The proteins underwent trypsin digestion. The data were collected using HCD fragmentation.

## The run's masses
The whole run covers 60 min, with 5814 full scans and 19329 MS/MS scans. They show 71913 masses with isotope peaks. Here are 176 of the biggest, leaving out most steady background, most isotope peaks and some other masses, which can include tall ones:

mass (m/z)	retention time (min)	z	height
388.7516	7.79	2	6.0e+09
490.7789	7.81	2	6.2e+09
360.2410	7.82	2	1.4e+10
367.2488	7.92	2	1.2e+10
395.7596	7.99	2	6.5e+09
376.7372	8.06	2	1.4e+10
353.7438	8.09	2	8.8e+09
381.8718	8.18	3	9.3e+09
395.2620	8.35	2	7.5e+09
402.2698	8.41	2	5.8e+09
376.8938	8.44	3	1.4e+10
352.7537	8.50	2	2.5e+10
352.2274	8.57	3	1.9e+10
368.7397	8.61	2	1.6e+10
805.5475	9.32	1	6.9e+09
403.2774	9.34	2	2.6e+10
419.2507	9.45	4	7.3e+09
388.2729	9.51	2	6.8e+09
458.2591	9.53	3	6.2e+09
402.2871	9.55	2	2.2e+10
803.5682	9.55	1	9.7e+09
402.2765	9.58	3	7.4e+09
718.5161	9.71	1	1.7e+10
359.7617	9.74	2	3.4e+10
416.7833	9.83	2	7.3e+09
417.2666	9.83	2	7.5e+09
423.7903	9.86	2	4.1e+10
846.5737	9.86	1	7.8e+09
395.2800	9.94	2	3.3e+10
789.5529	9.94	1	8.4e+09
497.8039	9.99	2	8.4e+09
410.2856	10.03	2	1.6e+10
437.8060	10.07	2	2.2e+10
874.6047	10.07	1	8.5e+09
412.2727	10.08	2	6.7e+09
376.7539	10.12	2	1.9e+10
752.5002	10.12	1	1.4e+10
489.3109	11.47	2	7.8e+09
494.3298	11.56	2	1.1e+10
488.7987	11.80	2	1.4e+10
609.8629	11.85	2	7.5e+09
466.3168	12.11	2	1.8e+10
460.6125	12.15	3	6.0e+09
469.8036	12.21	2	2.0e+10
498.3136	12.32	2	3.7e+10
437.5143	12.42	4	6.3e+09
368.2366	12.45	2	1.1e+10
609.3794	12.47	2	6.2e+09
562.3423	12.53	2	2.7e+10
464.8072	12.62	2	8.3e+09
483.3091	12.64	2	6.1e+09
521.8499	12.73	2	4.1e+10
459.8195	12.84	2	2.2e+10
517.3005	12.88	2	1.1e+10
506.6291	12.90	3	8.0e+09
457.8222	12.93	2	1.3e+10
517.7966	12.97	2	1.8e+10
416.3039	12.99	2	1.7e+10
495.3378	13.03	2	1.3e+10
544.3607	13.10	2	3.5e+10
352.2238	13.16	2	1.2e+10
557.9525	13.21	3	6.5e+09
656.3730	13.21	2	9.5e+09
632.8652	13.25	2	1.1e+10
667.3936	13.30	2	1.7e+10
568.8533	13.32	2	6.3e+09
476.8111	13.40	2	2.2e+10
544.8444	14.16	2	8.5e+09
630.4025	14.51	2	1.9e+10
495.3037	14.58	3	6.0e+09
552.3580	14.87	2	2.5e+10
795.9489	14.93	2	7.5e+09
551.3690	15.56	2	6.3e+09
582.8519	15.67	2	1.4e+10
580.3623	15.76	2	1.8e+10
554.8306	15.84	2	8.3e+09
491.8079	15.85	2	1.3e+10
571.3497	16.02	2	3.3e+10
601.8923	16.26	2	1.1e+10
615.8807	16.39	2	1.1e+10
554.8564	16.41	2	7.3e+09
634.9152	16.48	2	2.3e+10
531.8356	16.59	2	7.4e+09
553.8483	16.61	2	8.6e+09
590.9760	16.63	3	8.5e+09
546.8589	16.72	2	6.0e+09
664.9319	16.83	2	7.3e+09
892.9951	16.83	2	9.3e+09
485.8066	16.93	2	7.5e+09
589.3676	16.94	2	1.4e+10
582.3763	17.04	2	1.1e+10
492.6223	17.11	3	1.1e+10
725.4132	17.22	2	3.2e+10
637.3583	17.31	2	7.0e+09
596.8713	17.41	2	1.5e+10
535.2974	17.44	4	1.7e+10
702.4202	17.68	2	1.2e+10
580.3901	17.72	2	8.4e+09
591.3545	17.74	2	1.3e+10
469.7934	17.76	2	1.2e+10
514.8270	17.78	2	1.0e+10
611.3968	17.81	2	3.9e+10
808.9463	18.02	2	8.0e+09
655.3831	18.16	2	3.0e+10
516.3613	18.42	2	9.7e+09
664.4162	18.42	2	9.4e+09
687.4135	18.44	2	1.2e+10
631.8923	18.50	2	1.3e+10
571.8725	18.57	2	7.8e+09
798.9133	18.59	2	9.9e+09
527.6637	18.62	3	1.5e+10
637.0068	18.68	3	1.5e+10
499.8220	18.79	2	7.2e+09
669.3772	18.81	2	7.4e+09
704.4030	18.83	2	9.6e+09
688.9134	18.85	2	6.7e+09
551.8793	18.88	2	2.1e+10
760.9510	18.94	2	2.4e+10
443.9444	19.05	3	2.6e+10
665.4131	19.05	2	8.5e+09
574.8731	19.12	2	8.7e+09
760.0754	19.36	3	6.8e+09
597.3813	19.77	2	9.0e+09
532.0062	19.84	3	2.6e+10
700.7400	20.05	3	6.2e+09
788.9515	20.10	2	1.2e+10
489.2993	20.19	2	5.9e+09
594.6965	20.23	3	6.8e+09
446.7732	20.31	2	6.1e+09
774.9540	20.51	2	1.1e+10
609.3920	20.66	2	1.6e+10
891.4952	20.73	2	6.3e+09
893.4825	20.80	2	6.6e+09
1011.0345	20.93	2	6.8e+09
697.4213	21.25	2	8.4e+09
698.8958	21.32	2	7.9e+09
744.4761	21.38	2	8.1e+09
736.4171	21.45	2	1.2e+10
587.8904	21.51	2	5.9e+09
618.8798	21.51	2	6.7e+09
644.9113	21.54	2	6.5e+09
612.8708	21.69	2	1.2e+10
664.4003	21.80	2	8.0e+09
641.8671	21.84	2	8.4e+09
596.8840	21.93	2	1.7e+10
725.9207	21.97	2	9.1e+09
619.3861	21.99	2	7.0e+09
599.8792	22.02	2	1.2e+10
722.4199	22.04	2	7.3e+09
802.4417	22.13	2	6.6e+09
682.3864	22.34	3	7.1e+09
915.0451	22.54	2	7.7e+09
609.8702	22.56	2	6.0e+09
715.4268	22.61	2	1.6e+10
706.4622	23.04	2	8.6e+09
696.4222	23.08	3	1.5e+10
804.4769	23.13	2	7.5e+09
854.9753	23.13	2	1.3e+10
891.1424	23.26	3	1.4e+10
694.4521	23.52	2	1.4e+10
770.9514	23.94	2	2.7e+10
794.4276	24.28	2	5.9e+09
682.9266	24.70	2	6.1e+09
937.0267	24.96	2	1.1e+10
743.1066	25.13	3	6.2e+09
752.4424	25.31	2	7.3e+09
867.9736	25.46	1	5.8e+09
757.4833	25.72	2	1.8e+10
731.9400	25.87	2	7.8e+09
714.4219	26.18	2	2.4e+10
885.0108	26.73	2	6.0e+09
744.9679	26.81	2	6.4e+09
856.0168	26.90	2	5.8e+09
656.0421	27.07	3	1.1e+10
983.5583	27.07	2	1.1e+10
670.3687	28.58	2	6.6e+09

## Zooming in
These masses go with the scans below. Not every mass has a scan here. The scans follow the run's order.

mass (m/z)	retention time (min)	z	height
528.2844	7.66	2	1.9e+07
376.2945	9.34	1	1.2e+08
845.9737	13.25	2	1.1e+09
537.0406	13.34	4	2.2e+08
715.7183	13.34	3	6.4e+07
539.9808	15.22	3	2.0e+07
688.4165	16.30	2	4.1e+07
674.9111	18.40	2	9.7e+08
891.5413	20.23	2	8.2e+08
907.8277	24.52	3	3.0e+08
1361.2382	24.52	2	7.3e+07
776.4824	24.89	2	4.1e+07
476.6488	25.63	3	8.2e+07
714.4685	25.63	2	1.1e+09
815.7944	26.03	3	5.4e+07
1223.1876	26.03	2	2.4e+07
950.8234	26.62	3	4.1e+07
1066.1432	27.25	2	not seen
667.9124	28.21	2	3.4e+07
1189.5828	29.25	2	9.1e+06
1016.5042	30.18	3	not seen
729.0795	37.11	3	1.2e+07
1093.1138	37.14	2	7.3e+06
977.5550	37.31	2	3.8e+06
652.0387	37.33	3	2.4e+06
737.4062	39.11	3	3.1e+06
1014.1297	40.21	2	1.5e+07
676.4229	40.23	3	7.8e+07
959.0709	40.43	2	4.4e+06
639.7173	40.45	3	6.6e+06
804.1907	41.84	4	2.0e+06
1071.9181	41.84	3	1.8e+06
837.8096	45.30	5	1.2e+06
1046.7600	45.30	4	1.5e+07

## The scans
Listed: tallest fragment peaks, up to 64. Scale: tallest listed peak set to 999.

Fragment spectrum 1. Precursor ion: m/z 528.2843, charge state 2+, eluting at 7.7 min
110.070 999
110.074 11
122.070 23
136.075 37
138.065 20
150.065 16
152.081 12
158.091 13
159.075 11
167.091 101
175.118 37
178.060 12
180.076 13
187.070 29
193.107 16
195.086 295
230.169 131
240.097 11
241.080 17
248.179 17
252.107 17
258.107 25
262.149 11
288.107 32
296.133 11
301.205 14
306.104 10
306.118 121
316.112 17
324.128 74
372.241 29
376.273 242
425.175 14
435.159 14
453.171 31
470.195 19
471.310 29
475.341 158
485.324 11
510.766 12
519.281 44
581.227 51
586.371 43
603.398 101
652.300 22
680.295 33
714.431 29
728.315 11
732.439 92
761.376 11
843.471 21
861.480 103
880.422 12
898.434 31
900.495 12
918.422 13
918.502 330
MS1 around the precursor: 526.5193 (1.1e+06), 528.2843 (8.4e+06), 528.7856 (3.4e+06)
Explained peaks: 110.070 [imm(H)], 159.075 [int(GE-CO)], 167.091 [a2], 187.070 [int(GE)], 195.086 [b2], 230.169 [tag ion], 240.097 [int(EQ-H2O)], 258.107 [int(EQ)], 296.133 [a3], 306.118 [b3-H2O], 316.112 [int(GEE)], 324.128 [b3], 376.273 [y1], 425.175 [a4], 435.159 [b4-H2O], 453.171 [b4], 475.341 [y2], 519.281 [p-H2O^2], 581.227 [b5], 586.371 [y3-NH3], 603.398 [y3], 652.300 [a6], 680.295 [b6], 714.431 [y4-H2O], 732.439 [y4], 843.471 [y5-H2O], 861.480 [y5], 900.495 [y6-H2O], 918.502 [y6]
Candidate: HGEEQVK[+229.1629] [near certain, 99%]

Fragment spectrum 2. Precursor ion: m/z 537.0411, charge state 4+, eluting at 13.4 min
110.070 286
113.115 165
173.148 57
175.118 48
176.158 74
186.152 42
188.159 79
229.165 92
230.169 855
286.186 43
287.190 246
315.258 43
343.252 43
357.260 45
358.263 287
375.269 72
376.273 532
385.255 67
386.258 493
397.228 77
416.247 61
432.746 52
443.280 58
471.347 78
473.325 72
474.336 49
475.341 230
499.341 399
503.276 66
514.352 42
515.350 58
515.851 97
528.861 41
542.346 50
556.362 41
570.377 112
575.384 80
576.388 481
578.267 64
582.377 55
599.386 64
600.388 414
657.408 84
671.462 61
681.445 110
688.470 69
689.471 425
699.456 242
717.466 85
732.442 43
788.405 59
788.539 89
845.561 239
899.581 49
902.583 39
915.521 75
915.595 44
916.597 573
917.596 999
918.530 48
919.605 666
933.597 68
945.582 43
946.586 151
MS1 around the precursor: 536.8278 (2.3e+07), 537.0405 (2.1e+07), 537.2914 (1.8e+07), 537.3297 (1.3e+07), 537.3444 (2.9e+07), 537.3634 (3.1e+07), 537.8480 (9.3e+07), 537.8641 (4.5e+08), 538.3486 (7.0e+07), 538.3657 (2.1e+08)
Explained peaks: 110.070 [imm(H)], 175.118 [y1], 230.169 [tag ion], 397.228 [b6^2], 432.746 [b7^2], 443.280 [b2], 514.352 [a3], 542.346 [b3], 578.267 [y6], 788.405 [y8]
Candidate: [+229.1629]-VNVHGGAVSLGHPIGMSGAR [very likely, 90%]

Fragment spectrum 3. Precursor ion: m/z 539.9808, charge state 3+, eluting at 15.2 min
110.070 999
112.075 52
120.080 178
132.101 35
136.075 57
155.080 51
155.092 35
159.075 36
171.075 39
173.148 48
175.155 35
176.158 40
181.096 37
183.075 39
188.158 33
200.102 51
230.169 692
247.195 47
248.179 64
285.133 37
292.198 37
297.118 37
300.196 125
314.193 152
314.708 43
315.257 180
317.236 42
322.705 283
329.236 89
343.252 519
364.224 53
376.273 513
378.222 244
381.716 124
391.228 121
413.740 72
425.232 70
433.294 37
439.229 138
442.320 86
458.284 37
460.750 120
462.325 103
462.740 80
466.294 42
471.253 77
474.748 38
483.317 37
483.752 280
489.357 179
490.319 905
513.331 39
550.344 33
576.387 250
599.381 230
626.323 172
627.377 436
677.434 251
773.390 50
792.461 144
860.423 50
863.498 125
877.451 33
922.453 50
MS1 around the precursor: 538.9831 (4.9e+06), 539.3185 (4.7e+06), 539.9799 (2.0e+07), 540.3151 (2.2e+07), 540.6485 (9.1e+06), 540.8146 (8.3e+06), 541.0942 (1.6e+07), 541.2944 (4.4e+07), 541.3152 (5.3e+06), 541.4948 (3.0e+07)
Explained peaks: 110.070 [imm(H)], 120.080 [imm(F)], 200.102 [int(QA)], 230.169 [tag ion], 285.133 [int(FH)], 314.193 [b3^2], 315.257 [a1], 343.252 [b1], 376.273 [y1], 378.222 [b4^2], 413.740 [b5^2], 462.325 [a2], 462.740 [b6-NH3^2], 471.253 [b6^2], 489.357 [y2], 490.319 [b2], 576.387 [y3], 599.381 [a3], 627.377 [b3], 677.434 [y4], 792.461 [y5], 863.498 [y6]
Candidate: [+229.1629]-IFHQADTSLK[+229.1629] [near certain, 99%]

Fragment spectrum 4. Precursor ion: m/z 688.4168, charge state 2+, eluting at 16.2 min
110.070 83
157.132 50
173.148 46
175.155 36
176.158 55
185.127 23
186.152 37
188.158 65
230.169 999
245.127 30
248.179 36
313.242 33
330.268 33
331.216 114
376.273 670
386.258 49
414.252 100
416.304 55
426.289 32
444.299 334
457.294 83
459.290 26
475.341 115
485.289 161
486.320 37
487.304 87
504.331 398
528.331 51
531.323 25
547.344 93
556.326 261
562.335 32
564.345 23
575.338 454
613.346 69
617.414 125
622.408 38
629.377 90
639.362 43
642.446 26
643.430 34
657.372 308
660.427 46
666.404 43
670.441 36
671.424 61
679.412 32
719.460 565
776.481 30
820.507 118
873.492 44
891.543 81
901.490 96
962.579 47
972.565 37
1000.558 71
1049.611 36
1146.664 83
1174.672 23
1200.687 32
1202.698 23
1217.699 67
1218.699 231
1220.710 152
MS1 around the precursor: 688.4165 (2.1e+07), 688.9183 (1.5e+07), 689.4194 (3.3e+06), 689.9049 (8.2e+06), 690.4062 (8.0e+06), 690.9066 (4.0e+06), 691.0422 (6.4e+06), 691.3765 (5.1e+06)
Explained peaks: 230.169 [tag ion], 376.273 [y1], 386.258 [a2], 414.252 [b2], 457.294 [a3], 475.341 [y2], 485.289 [b3], 528.331 [a4], 556.326 [b4], 622.408 [y3], 629.377 [a5], 639.362 [b5-H2O], 657.372 [b5], 679.412 [p-H2O^2], 719.460 [y4], 820.507 [y5], 873.492 [a7], 891.543 [y6], 901.490 [b7], 962.579 [y7], 972.565 [a8], 1000.558 [b8], 1049.611 [y8]
Candidate: [+229.1629]-PSAATPFVK[+229.1629] [near certain, 99%]

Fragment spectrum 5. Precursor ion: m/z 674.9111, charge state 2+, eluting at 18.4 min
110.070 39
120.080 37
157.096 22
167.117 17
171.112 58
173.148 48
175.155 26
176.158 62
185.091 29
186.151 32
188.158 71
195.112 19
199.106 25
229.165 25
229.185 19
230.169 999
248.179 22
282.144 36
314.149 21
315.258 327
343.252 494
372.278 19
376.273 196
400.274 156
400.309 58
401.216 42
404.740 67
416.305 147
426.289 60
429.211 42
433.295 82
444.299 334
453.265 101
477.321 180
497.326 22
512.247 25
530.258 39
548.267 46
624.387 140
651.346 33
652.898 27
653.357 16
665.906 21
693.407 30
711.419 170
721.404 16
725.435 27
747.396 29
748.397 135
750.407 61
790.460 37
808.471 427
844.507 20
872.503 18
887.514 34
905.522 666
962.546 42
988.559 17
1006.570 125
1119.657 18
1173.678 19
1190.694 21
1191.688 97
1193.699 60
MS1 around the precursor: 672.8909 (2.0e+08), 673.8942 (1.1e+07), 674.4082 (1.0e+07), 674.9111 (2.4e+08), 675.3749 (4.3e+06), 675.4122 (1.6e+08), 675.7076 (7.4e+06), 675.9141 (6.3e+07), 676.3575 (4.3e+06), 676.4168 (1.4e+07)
Explained peaks: 120.080 [imm(F)], 157.096 [int(PS-CO)], 167.117 [int(PP-CO)], 171.112 [int(TP-CO)], 185.091 [int(PS)], 195.112 [int(PP)], 199.106 [int(TP)], 230.169 [tag ion], 282.144 [int(PPS)], 315.258 [a1], 343.252 [b1], 376.273 [y1], 404.740 [y5^2], 416.305 [a2], 426.289 [b2-H2O], 429.211 [int(PPSF)], 444.299 [b2], 453.265 [y6^2], 477.321 [y2], 530.258 [int(PPSFT)], 624.387 [y3], 665.906 [p-H2O^2], 693.407 [y4-H2O], 711.419 [y4], 725.435 [b5], 790.460 [y5-H2O], 808.471 [y5], 844.507 [a6], 872.503 [b6], 887.514 [y6-H2O], 905.522 [y6], 988.559 [y7-H2O], 1006.570 [y7]
Candidate: [+229.1629]-LTPPSFTK[+229.1629] [near certain, 99%]

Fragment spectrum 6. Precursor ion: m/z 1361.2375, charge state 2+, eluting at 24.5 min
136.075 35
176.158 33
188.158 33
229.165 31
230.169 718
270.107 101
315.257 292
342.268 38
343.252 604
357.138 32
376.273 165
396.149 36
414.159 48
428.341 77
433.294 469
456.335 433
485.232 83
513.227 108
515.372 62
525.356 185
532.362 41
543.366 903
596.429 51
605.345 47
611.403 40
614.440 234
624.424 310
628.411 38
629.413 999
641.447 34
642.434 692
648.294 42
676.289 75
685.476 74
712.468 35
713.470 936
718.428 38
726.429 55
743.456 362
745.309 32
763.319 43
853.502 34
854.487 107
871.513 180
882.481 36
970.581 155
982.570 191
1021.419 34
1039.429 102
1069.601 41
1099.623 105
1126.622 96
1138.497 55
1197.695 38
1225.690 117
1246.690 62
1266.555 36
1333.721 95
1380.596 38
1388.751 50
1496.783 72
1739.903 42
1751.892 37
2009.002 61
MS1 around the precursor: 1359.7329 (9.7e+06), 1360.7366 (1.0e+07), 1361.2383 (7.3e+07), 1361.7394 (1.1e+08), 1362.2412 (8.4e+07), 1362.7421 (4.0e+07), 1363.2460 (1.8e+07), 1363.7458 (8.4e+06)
Explained peaks: 136.075 [imm(Y)], 230.169 [tag ion], 270.107 [int(PGD)], 315.257 [a1], 343.252 [b1], 357.138 [int(PGDS)], 376.273 [y1], 414.159 [int(PGDSG)], 428.341 [a2], 433.294 [y2], 456.335 [b2], 513.227 [int(PGDSGV)], 515.372 [a3], 525.356 [b3-H2O], 532.362 [y3], 543.366 [b3], 611.403 [y4-H2O], 614.440 [a4], 624.424 [b4-H2O], 629.413 [y4], 642.434 [b4], 685.476 [a5], 713.470 [b5], 726.429 [y5-NH3], 743.456 [y5], 854.487 [y6-NH3], 871.513 [y6], 970.581 [y7], 982.570 [b8], 1069.601 [b9], 1099.623 [y8], 1126.622 [b10], 1197.695 [a11], 1225.690 [b11], 1246.690 [y9], 1333.721 [y10], 1388.751 [b12], 1496.783 [y11], 1739.903 [y14], 1751.892 [b15], 2009.002 [y17]
Candidate: [+229.1629]-IISVAPGDSGVYSFEVQNPVGK[+229.1629] [near certain, 99%]

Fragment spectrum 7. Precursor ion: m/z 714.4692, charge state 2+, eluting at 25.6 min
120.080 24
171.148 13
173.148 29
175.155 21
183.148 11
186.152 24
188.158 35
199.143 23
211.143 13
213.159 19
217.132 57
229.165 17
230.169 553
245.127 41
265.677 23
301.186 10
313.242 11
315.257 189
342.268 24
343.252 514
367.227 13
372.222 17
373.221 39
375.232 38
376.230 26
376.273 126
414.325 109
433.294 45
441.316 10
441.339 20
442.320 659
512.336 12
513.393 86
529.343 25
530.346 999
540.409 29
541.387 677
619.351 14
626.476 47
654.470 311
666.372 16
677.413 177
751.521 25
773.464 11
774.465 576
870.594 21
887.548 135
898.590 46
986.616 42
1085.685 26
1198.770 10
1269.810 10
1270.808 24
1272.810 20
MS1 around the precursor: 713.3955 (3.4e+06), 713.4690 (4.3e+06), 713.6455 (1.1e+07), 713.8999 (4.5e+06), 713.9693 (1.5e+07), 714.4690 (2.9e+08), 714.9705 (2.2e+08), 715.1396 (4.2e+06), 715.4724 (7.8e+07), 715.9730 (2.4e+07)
Explained peaks: 120.080 [imm(F)], 171.148 [int(VV-CO)], 183.148 [int(LP-CO)], 199.143 [int(VV)], 211.143 [int(LP)], 213.159 [int(VL)], 217.132 [int(PF-CO)], 230.169 [tag ion], 245.127 [int(PF)], 315.257 [a1], 343.252 [b1], 376.273 [y1], 414.325 [a2], 433.294 [y2], 442.320 [b2], 512.336 [y3-H2O], 513.393 [a3], 530.346 [y3], 541.387 [b3], 626.476 [a4], 654.470 [b4], 677.413 [y4], 751.521 [b5], 774.465 [y5], 870.594 [a6], 887.548 [y6], 898.590 [b6], 986.616 [y7], 1085.685 [y8]
Candidate: [+229.1629]-LVVLPFPGK[+229.1629] [near certain, 99%]

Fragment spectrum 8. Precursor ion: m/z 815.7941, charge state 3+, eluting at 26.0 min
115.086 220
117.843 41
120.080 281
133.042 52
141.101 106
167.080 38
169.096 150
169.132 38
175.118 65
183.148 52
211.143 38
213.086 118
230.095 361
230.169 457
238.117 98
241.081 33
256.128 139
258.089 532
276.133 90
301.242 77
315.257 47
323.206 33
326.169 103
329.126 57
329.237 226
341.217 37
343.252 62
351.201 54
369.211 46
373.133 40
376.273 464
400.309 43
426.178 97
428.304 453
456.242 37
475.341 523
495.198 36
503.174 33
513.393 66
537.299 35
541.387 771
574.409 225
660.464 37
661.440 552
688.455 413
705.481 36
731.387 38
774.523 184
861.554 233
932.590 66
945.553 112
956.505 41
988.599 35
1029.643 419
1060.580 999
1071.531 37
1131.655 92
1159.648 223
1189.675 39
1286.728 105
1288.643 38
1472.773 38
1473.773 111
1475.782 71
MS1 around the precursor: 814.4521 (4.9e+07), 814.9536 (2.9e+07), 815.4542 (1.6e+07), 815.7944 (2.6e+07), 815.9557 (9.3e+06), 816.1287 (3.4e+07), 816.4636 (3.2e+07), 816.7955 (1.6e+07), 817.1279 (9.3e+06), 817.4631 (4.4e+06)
Explained peaks: 120.080 [imm(F)], 133.042 [imm(C(cam))], 141.101 [int(PA-CO)], 169.096 [int(PA)], 230.095 [int(PC[+57.0215]-CO)], 230.169 [tag ion], 238.117 [int(PAS-H2O)], 256.128 [int(PAS)], 258.089 [int(PC[+57.0215])], 276.133 [int(FQ)], 301.242 [a1], 329.126 [int(C[+57.0215]PA)], 329.237 [b1], 369.211 [int(PASL)], 373.133 [int(QED)], 376.273 [y1], 400.309 [a2], 426.178 [int(PC[+57.0215]PA)], 428.304 [b2], 456.242 [int(PASLS)], 475.341 [y2], 513.393 [a3], 541.387 [b3], 574.409 [y3], 660.464 [a4], 661.440 [y4], 688.455 [b4], 774.523 [y5], 861.554 [y6], 932.590 [y7], 945.553 [b6], 1029.643 [y8], 1060.580 [b7], 1131.655 [a8], 1159.648 [b8], 1189.675 [y9], 1286.728 [y10]
Candidate: [+229.1629]-VVIFQEDVPC[+57.0215]PASLSVVK[+229.1629] [near certain, 99%]

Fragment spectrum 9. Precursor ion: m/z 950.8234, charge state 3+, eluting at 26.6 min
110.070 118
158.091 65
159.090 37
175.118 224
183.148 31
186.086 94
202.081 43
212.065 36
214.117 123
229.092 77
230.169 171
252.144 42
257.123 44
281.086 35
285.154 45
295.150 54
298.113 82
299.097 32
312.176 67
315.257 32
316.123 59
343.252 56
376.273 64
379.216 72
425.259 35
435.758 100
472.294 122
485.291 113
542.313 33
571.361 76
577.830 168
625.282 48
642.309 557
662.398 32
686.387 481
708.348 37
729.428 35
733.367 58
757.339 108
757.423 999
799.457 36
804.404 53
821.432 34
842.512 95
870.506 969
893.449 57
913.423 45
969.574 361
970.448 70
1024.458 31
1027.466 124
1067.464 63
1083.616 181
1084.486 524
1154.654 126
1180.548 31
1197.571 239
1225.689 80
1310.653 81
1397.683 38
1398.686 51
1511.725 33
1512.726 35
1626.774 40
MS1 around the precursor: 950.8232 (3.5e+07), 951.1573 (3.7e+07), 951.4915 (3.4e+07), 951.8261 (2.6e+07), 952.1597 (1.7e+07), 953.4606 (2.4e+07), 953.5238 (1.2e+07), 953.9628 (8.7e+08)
Explained peaks: 110.070 [imm(H)], 158.091 [y1-NH3], 175.118 [y1], 186.086 [int(NA)], 202.081 [int(NS)], 214.117 [int(VN)], 229.092 [int(NN)], 230.169 [tag ion], 257.123 [int(NAA)], 285.154 [int(VNA)], 295.150 [y2-NH3], 298.113 [int(NNS-H2O)], 312.176 [y2], 315.257 [a1], 316.123 [int(NNS)], 343.252 [b1], 425.259 [y3], 472.294 [b2], 571.361 [b3], 625.282 [y5-NH3], 642.309 [y5], 686.387 [b4], 729.428 [a5], 757.339 [y6], 757.423 [b5], 842.512 [a6], 870.506 [b6], 913.423 [y8], 969.574 [b7], 970.448 [y9], 1027.466 [y10], 1067.464 [y11-NH3], 1083.616 [b8], 1084.486 [y11], 1154.654 [b9], 1180.548 [y12-NH3], 1197.571 [y12], 1225.689 [b10], 1310.653 [y13], 1397.683 [y14], 1398.686 [y14 13C], 1511.725 [y15], 1512.726 [y15 13C]
Candidate: [+229.1629]-LEVDAIVNAANNSLLGGGGVDGC[+57.0215]IHR [near certain, 99%]

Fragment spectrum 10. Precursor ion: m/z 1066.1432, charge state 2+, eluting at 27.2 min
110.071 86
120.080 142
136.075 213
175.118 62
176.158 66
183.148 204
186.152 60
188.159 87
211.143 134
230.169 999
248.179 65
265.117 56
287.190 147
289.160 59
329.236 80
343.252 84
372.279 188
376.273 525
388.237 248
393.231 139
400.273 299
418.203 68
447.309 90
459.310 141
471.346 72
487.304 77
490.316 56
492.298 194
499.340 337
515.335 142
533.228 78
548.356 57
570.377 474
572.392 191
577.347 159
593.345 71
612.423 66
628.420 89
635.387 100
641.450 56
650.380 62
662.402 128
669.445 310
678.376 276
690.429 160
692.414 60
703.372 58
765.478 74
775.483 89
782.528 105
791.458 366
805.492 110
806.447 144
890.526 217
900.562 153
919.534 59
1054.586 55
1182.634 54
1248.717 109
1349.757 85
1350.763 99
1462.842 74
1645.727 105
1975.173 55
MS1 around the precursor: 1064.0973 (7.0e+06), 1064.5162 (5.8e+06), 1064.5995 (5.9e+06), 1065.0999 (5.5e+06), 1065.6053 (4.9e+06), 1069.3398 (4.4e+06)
Explained peaks: 230.169 [tag ion], 287.190 [b1], 372.279 [a2], 376.273 [y1], 400.273 [b2], 447.309 [y2], 471.346 [a3], 499.340 [b3], 548.356 [y3], 570.377 [b4], 635.387 [y4], 641.450 [a5], 669.445 [b5], 782.528 [b6], 805.492 [y6], 900.562 [y7-H2O]
Candidate: [+229.1629]-GLVAVITGGASGLGLSTAK[+229.1629] with an M+1 precursor [near certain, 99%]

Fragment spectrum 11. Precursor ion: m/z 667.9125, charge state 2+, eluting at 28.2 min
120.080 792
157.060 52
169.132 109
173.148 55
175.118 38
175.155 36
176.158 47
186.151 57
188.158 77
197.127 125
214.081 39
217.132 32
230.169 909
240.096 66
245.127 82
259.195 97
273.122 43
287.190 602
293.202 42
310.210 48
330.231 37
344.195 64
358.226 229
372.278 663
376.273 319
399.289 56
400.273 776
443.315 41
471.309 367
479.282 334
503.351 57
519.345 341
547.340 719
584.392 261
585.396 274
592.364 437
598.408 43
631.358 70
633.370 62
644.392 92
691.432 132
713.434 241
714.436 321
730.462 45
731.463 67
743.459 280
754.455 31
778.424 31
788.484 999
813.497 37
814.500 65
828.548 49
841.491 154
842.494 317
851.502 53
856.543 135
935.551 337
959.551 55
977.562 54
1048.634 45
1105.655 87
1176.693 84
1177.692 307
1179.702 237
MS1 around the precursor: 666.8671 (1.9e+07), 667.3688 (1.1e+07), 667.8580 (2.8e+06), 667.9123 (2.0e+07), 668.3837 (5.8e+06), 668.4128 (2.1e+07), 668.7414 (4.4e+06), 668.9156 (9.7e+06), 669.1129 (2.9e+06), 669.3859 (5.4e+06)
Explained peaks: 120.080 [imm(F)], 169.132 [int(PV-CO)], 197.127 [int(PV)], 217.132 [int(FP-CO)], 230.169 [tag ion], 245.127 [int(FP)], 259.195 [a1], 287.190 [b1], 310.210 [int(PVL)], 344.195 [int(FPV)], 372.278 [a2], 376.273 [y1], 400.273 [b2], 479.282 [y2], 519.345 [a3], 547.340 [b3], 592.364 [y3], 644.392 [b4], 691.432 [y4], 743.459 [b5], 788.484 [y5], 828.548 [a6], 856.543 [b6], 935.551 [y6], 959.551 [b7], 1048.634 [y7]
Candidate: [+229.1629]-GIFPVLCK[+229.1629] [near certain, 99%]

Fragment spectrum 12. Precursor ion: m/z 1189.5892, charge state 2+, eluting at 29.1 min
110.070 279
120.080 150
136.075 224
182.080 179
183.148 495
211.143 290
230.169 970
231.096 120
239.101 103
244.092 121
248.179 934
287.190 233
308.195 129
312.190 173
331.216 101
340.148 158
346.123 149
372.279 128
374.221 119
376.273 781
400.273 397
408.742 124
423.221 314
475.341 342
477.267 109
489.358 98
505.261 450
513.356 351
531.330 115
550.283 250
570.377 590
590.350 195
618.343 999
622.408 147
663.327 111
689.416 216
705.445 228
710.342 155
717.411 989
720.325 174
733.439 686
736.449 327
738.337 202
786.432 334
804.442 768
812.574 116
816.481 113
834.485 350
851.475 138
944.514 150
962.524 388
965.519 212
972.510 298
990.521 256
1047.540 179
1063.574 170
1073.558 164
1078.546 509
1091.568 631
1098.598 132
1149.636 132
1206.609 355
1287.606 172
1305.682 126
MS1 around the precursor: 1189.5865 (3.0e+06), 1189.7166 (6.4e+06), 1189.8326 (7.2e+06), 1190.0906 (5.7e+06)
Explained peaks: 136.075 [imm(Y)], 182.080 [y1], 230.169 [tag ion], 239.101 [y2], 287.190 [b1], 308.195 [int(PPL)], 312.190 [int(PIT)], 340.148 [y3], 374.221 [b2], 423.221 [int(PPLD)], 477.267 [a3], 505.261 [b3], 550.283 [y5], 590.350 [a4], 618.343 [b4], 689.416 [a5], 717.411 [b5], 786.432 [b6-H2O], 804.442 [b6], 962.524 [a7], 972.510 [b7-H2O], 990.521 [b7], 1063.574 [a8], 1073.558 [b8-H2O], 1091.568 [b8], 1287.606 [y13]
Candidate: [+229.1629]-GSMLVSWTPPLDNGGSPITGY [near certain, 99%]

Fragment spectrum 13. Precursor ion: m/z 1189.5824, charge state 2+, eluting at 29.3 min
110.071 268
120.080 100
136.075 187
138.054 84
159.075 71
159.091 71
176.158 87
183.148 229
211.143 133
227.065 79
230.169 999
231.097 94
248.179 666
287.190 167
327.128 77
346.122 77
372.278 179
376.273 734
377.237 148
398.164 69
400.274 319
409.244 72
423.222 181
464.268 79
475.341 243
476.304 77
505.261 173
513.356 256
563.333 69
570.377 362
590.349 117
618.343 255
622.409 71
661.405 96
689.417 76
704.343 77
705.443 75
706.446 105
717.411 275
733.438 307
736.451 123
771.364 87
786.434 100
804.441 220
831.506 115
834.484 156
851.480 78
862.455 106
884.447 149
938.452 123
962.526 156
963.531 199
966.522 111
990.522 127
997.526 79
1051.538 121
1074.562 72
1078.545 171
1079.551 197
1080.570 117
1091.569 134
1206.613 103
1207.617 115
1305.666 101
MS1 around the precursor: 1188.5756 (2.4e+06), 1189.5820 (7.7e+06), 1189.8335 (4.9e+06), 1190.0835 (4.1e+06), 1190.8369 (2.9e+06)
The same precursor as scan 12 and at about the same time. The peaks in common include that scan's b1, b3, b4, b5, b6, b7 and b8.
Explained peaks: 136.075 [imm(Y)], 159.091 [imm(W)], 230.169 [tag ion], 287.190 [b1], 505.261 [b3], 590.349 [a4], 618.343 [b4], 689.417 [a5], 717.411 [b5], 786.434 [b6-H2O], 804.441 [b6], 962.526 [a7], 990.522 [b7], 1091.569 [b8]
Candidate: [+229.1629]-GSMLVSWTPPLDNGGSPITGY [likely, 65%]

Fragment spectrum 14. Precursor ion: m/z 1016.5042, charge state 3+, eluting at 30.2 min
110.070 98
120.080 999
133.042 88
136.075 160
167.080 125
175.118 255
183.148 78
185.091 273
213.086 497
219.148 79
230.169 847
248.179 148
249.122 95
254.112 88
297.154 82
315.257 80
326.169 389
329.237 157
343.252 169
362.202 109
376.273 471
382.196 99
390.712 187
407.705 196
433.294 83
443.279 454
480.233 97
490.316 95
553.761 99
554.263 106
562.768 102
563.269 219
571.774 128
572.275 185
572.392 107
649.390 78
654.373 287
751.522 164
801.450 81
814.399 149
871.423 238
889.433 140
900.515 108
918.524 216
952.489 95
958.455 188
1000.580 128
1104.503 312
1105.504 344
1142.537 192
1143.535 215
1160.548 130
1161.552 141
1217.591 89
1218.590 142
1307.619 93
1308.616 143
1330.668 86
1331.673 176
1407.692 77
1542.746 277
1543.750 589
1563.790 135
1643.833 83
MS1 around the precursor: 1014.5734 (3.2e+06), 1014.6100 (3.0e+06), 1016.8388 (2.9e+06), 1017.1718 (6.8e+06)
Explained peaks: 120.080 [imm(F)], 133.042 [imm(C(cam))], 136.075 [imm(Y)], 175.118 [y1], 230.169 [tag ion], 326.169 [int(PDL)], 329.237 [b1], 443.279 [b2], 654.373 [b4], 814.399 [b5], 871.423 [b6], 958.455 [b7], 1104.503 [y8], 1105.504 [y8 13C], 1142.537 [b9-H2O], 1143.535 [b9-H2O 13C], 1160.548 [b9], 1161.552 [b9 13C], 1217.591 [y9], 1307.619 [b10], 1308.616 [b10 13C], 1330.668 [y10], 1542.746 [y12]
Candidate: [+229.1629]-VNPNC[+57.0215]GSTTFVVPDLISEQQYFFR [near certain, 99%]

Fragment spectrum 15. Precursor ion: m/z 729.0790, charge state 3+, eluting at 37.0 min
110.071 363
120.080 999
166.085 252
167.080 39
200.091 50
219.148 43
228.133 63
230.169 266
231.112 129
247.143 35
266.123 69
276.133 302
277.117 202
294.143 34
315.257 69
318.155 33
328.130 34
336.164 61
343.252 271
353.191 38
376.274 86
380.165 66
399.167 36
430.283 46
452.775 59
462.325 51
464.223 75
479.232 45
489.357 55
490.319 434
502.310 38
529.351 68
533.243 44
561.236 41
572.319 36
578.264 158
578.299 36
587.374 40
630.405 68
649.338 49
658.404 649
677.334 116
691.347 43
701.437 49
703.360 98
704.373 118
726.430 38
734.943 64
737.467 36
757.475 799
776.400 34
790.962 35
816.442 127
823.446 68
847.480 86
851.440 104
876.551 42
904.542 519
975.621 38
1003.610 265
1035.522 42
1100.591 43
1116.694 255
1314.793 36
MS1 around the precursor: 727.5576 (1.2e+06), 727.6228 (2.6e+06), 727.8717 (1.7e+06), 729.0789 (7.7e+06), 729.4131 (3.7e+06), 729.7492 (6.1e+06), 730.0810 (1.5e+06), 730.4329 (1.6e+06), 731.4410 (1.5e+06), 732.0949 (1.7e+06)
Explained peaks: 110.071 [imm(H)], 120.080 [imm(F)], 166.085 [y1], 219.148 [int(VF-CO)], 228.133 [int(VQ)], 230.169 [tag ion], 247.143 [int(VF)], 266.123 [int(HQ)], 276.133 [y2-H2O], 277.117 [y2-NH3], 294.143 [y2], 315.257 [a1], 318.155 [int(PTH-H2O)], 336.164 [int(PTH)], 343.252 [b1], 380.165 [int(HQN)], 462.325 [a2], 464.223 [int(PTHQ)], 479.232 [int(HQNV)], 490.319 [b2], 578.264 [int(PTHQN)], 587.374 [b3], 658.404 [b4], 677.334 [int(PTHQNV)], 726.430 [b11^2], 757.475 [b5], 847.480 [b13^2], 876.551 [a6], 904.542 [b6], 975.621 [a7], 1003.610 [b7], 1116.694 [b8], 1314.793 [b10]
Candidate: [+229.1629]-LFPAVFVLPTHQNVVQF [near certain, 99%]

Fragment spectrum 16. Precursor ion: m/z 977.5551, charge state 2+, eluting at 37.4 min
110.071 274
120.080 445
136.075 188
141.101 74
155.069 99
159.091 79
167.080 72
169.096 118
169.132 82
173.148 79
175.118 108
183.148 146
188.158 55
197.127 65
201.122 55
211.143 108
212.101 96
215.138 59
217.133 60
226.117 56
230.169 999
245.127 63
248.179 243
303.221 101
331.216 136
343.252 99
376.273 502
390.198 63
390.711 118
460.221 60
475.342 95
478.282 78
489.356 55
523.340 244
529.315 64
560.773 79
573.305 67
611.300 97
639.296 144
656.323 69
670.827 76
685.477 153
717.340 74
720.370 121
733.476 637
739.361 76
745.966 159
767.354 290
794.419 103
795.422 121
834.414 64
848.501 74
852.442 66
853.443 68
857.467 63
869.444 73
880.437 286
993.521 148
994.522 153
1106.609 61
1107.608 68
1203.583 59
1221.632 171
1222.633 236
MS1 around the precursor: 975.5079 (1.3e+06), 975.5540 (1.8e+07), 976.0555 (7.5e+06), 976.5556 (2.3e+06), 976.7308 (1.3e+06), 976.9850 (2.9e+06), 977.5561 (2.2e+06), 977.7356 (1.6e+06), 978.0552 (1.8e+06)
Explained peaks: 120.080 [imm(F)], 230.169 [tag ion], 303.221 [a1], 331.216 [b1], 376.273 [y1], 478.282 [b2], 523.340 [y2], 733.476 [y4], 739.361 [a4], 767.354 [b4], 848.501 [y5], 852.442 [a5], 853.443 [a5 13C], 880.437 [b5], 993.521 [b6], 994.522 [b6 13C], 1106.609 [b7], 1107.608 [b7 13C], 1221.632 [b8], 1222.633 [b8 13C]
Candidate: [+229.1629]-TFC[+57.0215]Q[+0.9840]LILDPIFK[+229.1629] [very likely, 95%]

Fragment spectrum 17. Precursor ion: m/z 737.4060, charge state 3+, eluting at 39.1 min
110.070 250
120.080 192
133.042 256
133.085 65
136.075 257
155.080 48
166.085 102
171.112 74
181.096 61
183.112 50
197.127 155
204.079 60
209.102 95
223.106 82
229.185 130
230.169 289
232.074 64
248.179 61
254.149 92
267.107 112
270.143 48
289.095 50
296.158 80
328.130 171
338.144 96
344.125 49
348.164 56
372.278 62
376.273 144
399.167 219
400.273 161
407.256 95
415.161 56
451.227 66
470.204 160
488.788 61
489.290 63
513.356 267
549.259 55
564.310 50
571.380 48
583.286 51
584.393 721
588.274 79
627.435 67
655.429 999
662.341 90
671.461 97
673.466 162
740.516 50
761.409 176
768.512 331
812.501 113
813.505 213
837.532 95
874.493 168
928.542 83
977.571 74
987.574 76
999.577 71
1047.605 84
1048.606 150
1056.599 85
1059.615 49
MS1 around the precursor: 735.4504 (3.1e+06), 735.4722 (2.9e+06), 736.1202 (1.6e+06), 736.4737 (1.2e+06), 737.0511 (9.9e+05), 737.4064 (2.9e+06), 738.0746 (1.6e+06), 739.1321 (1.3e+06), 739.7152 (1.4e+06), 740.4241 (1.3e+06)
Explained peaks: 110.070 [imm(H)], 120.080 [imm(F)], 133.042 [imm(C(cam))], 155.080 [int(GP)], 166.085 [y1], 204.079 [int(C[+57.0215]A-CO)], 209.102 [int(AH)], 223.106 [y2], 230.169 [tag ion], 232.074 [int(C[+57.0215]A)], 267.107 [int(HE)], 270.143 [int(PTA)], 289.095 [int(C[+57.0215]AG)], 338.144 [int(AHE)], 372.278 [a2], 400.273 [b2], 451.227 [int(LAHE)], 513.356 [b3], 584.393 [b4], 588.274 [y5], 627.435 [a5], 655.429 [b5], 740.516 [a6], 768.512 [b6], 928.542 [b7], 999.577 [b8], 1056.599 [b9]
Candidate: [+229.1629]-GLIAAIC[+57.0215]AGPTALLAHEVGF [near certain, 99%]

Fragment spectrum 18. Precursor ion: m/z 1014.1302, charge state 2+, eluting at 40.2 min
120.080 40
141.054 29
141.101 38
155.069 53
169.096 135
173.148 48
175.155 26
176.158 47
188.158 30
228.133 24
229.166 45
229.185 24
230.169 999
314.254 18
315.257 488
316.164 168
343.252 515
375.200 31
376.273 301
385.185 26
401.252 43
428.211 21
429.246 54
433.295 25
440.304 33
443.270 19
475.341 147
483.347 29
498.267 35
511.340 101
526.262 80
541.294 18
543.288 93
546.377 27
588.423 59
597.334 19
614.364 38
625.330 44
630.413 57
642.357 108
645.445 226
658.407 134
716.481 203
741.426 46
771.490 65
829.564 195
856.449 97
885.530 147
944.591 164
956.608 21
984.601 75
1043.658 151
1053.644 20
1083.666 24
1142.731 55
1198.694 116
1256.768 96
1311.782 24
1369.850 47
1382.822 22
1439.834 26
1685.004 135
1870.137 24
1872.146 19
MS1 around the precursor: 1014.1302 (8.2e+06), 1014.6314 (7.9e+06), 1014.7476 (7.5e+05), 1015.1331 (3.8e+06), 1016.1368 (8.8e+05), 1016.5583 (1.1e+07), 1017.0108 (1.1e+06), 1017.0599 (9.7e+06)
Explained peaks: 120.080 [imm(F)], 141.101 [int(PA-CO)], 169.096 [int(PA)], 228.133 [int(LN)], 230.169 [tag ion], 315.257 [a1], 316.164 [int(PAF)], 343.252 [b1], 375.200 [int(FLN)], 376.273 [y1], 428.211 [int(NVVD)], 429.246 [int(PAFL)], 440.304 [b2], 475.341 [y2], 483.347 [a3], 511.340 [b3], 543.288 [int(PAFLN)], 588.423 [y3], 630.413 [a4], 642.357 [int(PAFLNV)], 645.445 [y4], 658.407 [b4], 716.481 [y5], 771.490 [b5], 829.564 [y6], 885.530 [b6], 944.591 [y7], 956.608 [a7], 984.601 [b7], 1043.658 [y8], 1083.666 [b8], 1142.731 [y9], 1198.694 [b9], 1256.768 [y10], 1311.782 [b10], 1369.850 [y11], 1382.822 [b11], 1439.834 [b12], 1685.004 [y14]
Candidate: [+229.1629]-IPAFLNVVDIAGLVK[+229.1629] [near certain, 99%]

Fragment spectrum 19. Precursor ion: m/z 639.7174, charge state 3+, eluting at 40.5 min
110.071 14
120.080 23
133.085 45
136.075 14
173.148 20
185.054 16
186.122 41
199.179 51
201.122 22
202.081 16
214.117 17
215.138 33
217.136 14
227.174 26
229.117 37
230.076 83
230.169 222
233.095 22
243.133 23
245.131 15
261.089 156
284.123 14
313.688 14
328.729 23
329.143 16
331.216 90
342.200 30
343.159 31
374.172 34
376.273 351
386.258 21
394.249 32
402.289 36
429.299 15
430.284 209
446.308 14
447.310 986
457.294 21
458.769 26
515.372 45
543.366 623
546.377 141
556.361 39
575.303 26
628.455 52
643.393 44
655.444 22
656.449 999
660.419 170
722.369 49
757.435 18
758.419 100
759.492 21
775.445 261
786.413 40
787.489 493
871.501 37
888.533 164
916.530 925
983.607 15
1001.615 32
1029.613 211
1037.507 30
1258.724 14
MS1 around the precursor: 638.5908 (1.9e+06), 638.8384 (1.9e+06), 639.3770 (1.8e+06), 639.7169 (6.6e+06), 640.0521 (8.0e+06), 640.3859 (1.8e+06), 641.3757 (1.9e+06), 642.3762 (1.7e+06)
Explained peaks: 186.122 [int(NV-CO)], 199.179 [int(LI-CO)], 201.122 [int(IN[+0.9840]-CO)], 202.081 [int(N[+0.9840]N-CO)], 214.117 [int(NV)], 215.138 [int(EL-CO)], 217.136 [int(IM-CO)], 227.174 [int(LI)], 229.117 [int(IN[+0.9840])], 230.076 [int(N[+0.9840]N)], 230.169 [tag ion], 233.095 [int(ME-CO)], 243.133 [int(EL)], 245.131 [int(IM)], 261.089 [int(ME)], 329.143 [int(N[+0.9840]NV)], 331.216 [b1], 342.200 [int(LIN[+0.9840])], 343.159 [int(IN[+0.9840]N)], 374.172 [int(IME)], 376.273 [y1], 402.289 [a2], 429.299 [y2-H2O], 430.284 [b2], 447.310 [y2], 515.372 [a3], 543.366 [b3], 546.377 [y3], 628.455 [a4], 643.393 [y4-NH3], 656.449 [b4], 660.419 [y4], 758.419 [y5-NH3], 759.492 [a5], 775.445 [y5], 787.489 [b5], 871.501 [y6-NH3], 888.533 [y6], 916.530 [b6], 1001.615 [y7], 1029.613 [b7]
Candidate: [+229.1629]-TVLIMELIN[+0.9840]NVAK[+229.1629] [near certain, 98%]

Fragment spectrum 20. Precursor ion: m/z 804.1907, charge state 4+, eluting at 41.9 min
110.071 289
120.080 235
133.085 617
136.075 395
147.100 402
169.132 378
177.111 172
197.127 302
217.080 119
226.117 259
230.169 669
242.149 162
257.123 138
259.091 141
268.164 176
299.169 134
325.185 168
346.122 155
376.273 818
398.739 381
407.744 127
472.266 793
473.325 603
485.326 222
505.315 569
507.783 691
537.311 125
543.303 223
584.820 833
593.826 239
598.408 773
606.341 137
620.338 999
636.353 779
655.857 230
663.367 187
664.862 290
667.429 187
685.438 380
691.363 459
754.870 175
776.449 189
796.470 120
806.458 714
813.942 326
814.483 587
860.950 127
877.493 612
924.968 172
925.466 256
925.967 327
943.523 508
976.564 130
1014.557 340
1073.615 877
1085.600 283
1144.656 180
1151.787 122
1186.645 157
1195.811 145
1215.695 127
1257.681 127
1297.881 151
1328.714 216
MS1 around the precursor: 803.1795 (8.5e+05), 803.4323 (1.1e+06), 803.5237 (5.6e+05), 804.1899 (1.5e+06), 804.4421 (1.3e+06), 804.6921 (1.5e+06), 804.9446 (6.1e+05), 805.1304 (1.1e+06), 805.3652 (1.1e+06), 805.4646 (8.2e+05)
Explained peaks: 169.132 [int(PV-CO)], 197.127 [int(PV)], 217.080 [int(SE)], 230.169 [tag ion], 242.149 [int(IQ)], 257.123 [int(QGA)], 259.091 [int(EE)], 268.164 [int(APV)], 299.169 [int(IQG)], 325.185 [int(PVAG)], 346.122 [int(SEE)], 376.273 [y1], 485.326 [b3], 505.315 [y2], 537.311 [y8^2], 598.408 [b4], 636.353 [y3], 664.862 [y11-H2O^2], 667.429 [b5-H2O], 685.438 [b5], 796.470 [b6-H2O], 806.458 [y5], 813.942 [y15-H2O^2], 814.483 [b6], 877.493 [y6], 943.523 [b7], 976.564 [y7], 1014.557 [b8], 1073.615 [y8], 1085.600 [b9], 1144.656 [y9], 1186.645 [b10], 1215.695 [y10], 1257.681 [b11], 1328.714 [b12]
Candidate: [+229.1629]-GVVISEEAATAAIQGAVAMAAPVAGLMEK[+229.1629] [near certain, 99%]

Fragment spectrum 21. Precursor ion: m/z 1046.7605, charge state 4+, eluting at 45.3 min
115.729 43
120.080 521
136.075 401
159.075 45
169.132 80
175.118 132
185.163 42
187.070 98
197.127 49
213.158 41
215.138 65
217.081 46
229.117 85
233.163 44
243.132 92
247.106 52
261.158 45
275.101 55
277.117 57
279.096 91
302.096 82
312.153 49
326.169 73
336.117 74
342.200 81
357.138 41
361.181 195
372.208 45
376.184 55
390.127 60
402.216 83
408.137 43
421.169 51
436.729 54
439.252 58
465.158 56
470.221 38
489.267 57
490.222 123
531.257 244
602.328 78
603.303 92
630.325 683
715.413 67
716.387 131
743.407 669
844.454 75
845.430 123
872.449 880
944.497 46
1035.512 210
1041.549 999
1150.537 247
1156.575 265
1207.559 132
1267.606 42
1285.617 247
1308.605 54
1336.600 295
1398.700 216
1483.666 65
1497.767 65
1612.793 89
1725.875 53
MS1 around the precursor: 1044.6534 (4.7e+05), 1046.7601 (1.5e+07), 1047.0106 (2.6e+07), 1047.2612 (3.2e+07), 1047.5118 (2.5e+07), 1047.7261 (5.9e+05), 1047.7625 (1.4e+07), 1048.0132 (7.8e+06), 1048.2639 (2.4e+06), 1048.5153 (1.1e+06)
Explained peaks: 120.080 [imm(F)], 136.075 [imm(Y)], 159.075 [int(SA)], 169.132 [int(PV-CO)], 175.118 [y1], 185.163 [int(VI-CO)], 187.070 [int(GE)], 197.127 [int(PV)], 213.158 [int(VI)], 215.138 [int(TL)], 217.081 [int(DT)], 229.117 [int(EV)], 233.163 [int(FL-CO)], 243.132 [int(IE)], 261.158 [int(FL)], 277.117 [int(EF)], 279.096 [int(YD)], 302.096 [int(DGE)], 312.153 [int(DPV)], 326.169 [int(PVE)], 336.117 [int(YDG)], 342.200 [int(EVI)], 361.181 [y3], 376.184 [int(VEF)], 390.127 [int(EYD-H2O)], 402.216 [b2], 408.137 [int(EYD)], 421.169 [int(GEFS)], 439.252 [int(PVEL)], 465.158 [int(EYDG)], 489.267 [int(LVEF)], 490.222 [y4], 531.257 [b3], 602.328 [a4], 603.303 [y5], 630.325 [b4], 715.413 [a5], 716.387 [y6], 743.407 [b5], 844.454 [a6], 845.430 [y7], 872.449 [b6], 944.497 [y8], 1035.512 [b7], 1041.549 [y9], 1150.537 [b8], 1156.575 [y10], 1207.559 [b9], 1267.606 [y11-H2O], 1285.617 [y11], 1308.605 [a10], 1336.600 [b10], 1398.700 [y12], 1483.666 [b11], 1497.767 [y13], 1612.793 [y14], 1725.875 [y15]
Candidate: [+229.1629]-GDEVIEYDGEFSADTLVEFLLDVLEDPVELIEGER [likely, 65%]; else [+229.1629]-GDEVIEYDGEFSADTIVEFLLDVLEDPVELIEGER [long shot, 30%]

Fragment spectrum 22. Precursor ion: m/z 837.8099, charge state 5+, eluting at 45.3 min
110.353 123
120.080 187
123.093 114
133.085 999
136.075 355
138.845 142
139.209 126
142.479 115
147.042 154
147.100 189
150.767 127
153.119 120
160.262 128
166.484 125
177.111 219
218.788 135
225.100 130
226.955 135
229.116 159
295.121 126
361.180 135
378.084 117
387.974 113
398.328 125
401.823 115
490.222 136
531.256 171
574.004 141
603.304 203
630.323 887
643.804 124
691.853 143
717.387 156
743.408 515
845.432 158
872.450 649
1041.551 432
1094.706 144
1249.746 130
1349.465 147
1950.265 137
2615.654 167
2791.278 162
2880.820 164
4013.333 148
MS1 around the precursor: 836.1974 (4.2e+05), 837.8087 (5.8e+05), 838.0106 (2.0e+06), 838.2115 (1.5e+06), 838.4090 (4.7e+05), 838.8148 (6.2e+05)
Explained peaks: 120.080 [imm(F)], 136.075 [imm(Y)], 229.116 [int(EV)], 361.180 [y3], 490.222 [y4], 531.256 [b3], 603.304 [y5], 630.323 [b4], 743.408 [b5], 845.432 [y7], 872.450 [b6], 1041.551 [y9]
Candidate: [+229.1629]-GDEVIEYDGEFSADTLVEFLLDVLEDPVELIEGER with an M+1 precursor [toss-up, 45%]; else [+229.1629]-GDEVIEYDGEFSADTIVEFLLDVLEDPVELIEGER with an M+1 precursor [toss-up, 45%]

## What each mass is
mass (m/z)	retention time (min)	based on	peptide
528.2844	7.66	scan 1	HGEEQVK[+229.1629]
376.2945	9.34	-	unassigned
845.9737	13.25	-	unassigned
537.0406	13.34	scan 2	[+229.1629]-VNVHGGAVSLGHPIGMSGAR
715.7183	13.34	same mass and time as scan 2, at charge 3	[+229.1629]-VNVHGGAVSLGHPIGMSGAR
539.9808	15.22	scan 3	[+229.1629]-IFHQADTSLK[+229.1629]
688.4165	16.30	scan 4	[+229.1629]-PSAATPFVK[+229.1629]
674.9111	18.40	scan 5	[+229.1629]-LTPPSFTK[+229.1629]
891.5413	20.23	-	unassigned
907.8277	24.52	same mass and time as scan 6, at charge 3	[+229.1629]-IISVAPGDSGVYSFEVQNPVGK[+229.1629]
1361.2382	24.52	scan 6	[+229.1629]-IISVAPGDSGVYSFEVQNPVGK[+229.1629]
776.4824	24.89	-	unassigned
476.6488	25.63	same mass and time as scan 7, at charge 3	[+229.1629]-LVVLPFPGK[+229.1629]
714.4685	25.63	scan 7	[+229.1629]-LVVLPFPGK[+229.1629]
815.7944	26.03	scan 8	[+229.1629]-VVIFQEDVPC[+57.0215]PASLSVVK[+229.1629]
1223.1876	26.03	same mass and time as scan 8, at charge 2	[+229.1629]-VVIFQEDVPC[+57.0215]PASLSVVK[+229.1629]
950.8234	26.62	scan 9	[+229.1629]-LEVDAIVNAANNSLLGGGGVDGC[+57.0215]IHR
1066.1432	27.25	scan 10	[+229.1629]-GLVAVITGGASGLGLSTAK[+229.1629] with an M+1 precursor
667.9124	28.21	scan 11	[+229.1629]-GIFPVLCK[+229.1629]
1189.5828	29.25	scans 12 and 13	[+229.1629]-GSMLVSWTPPLDNGGSPITGY
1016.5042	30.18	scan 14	[+229.1629]-VNPNC[+57.0215]GSTTFVVPDLISEQQYFFR
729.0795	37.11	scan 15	[+229.1629]-LFPAVFVLPTHQNVVQF
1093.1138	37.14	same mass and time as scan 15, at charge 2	[+229.1629]-LFPAVFVLPTHQNVVQF
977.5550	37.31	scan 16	[+229.1629]-TFC[+57.0215]Q[+0.9840]LILDPIFK[+229.1629]
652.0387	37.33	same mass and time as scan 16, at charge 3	[+229.1629]-TFC[+57.0215]Q[+0.9840]LILDPIFK[+229.1629]
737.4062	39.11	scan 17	[+229.1629]-GLIAAIC[+57.0215]AGPTALLAHEVGF
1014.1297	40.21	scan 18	[+229.1629]-IPAFLNVVDIAGLVK[+229.1629]
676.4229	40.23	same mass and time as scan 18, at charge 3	[+229.1629]-IPAFLNVVDIAGLVK[+229.1629]
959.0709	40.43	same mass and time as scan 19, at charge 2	[+229.1629]-TVLIMELIN[+0.9840]NVAK[+229.1629]
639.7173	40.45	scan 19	[+229.1629]-TVLIMELIN[+0.9840]NVAK[+229.1629]
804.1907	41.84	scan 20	[+229.1629]-GVVISEEAATAAIQGAVAMAAPVAGLMEK[+229.1629]
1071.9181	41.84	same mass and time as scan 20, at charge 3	[+229.1629]-GVVISEEAATAAIQGAVAMAAPVAGLMEK[+229.1629]
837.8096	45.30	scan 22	[+229.1629]-GDEVIEYDGEFSADTLVEFLLDVLEDPVELIEGER with an M+1 precursor (I or L uncertain)
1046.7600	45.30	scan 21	[+229.1629]-GDEVIEYDGEFSADTLVEFLLDVLEDPVELIEGER (I or L uncertain)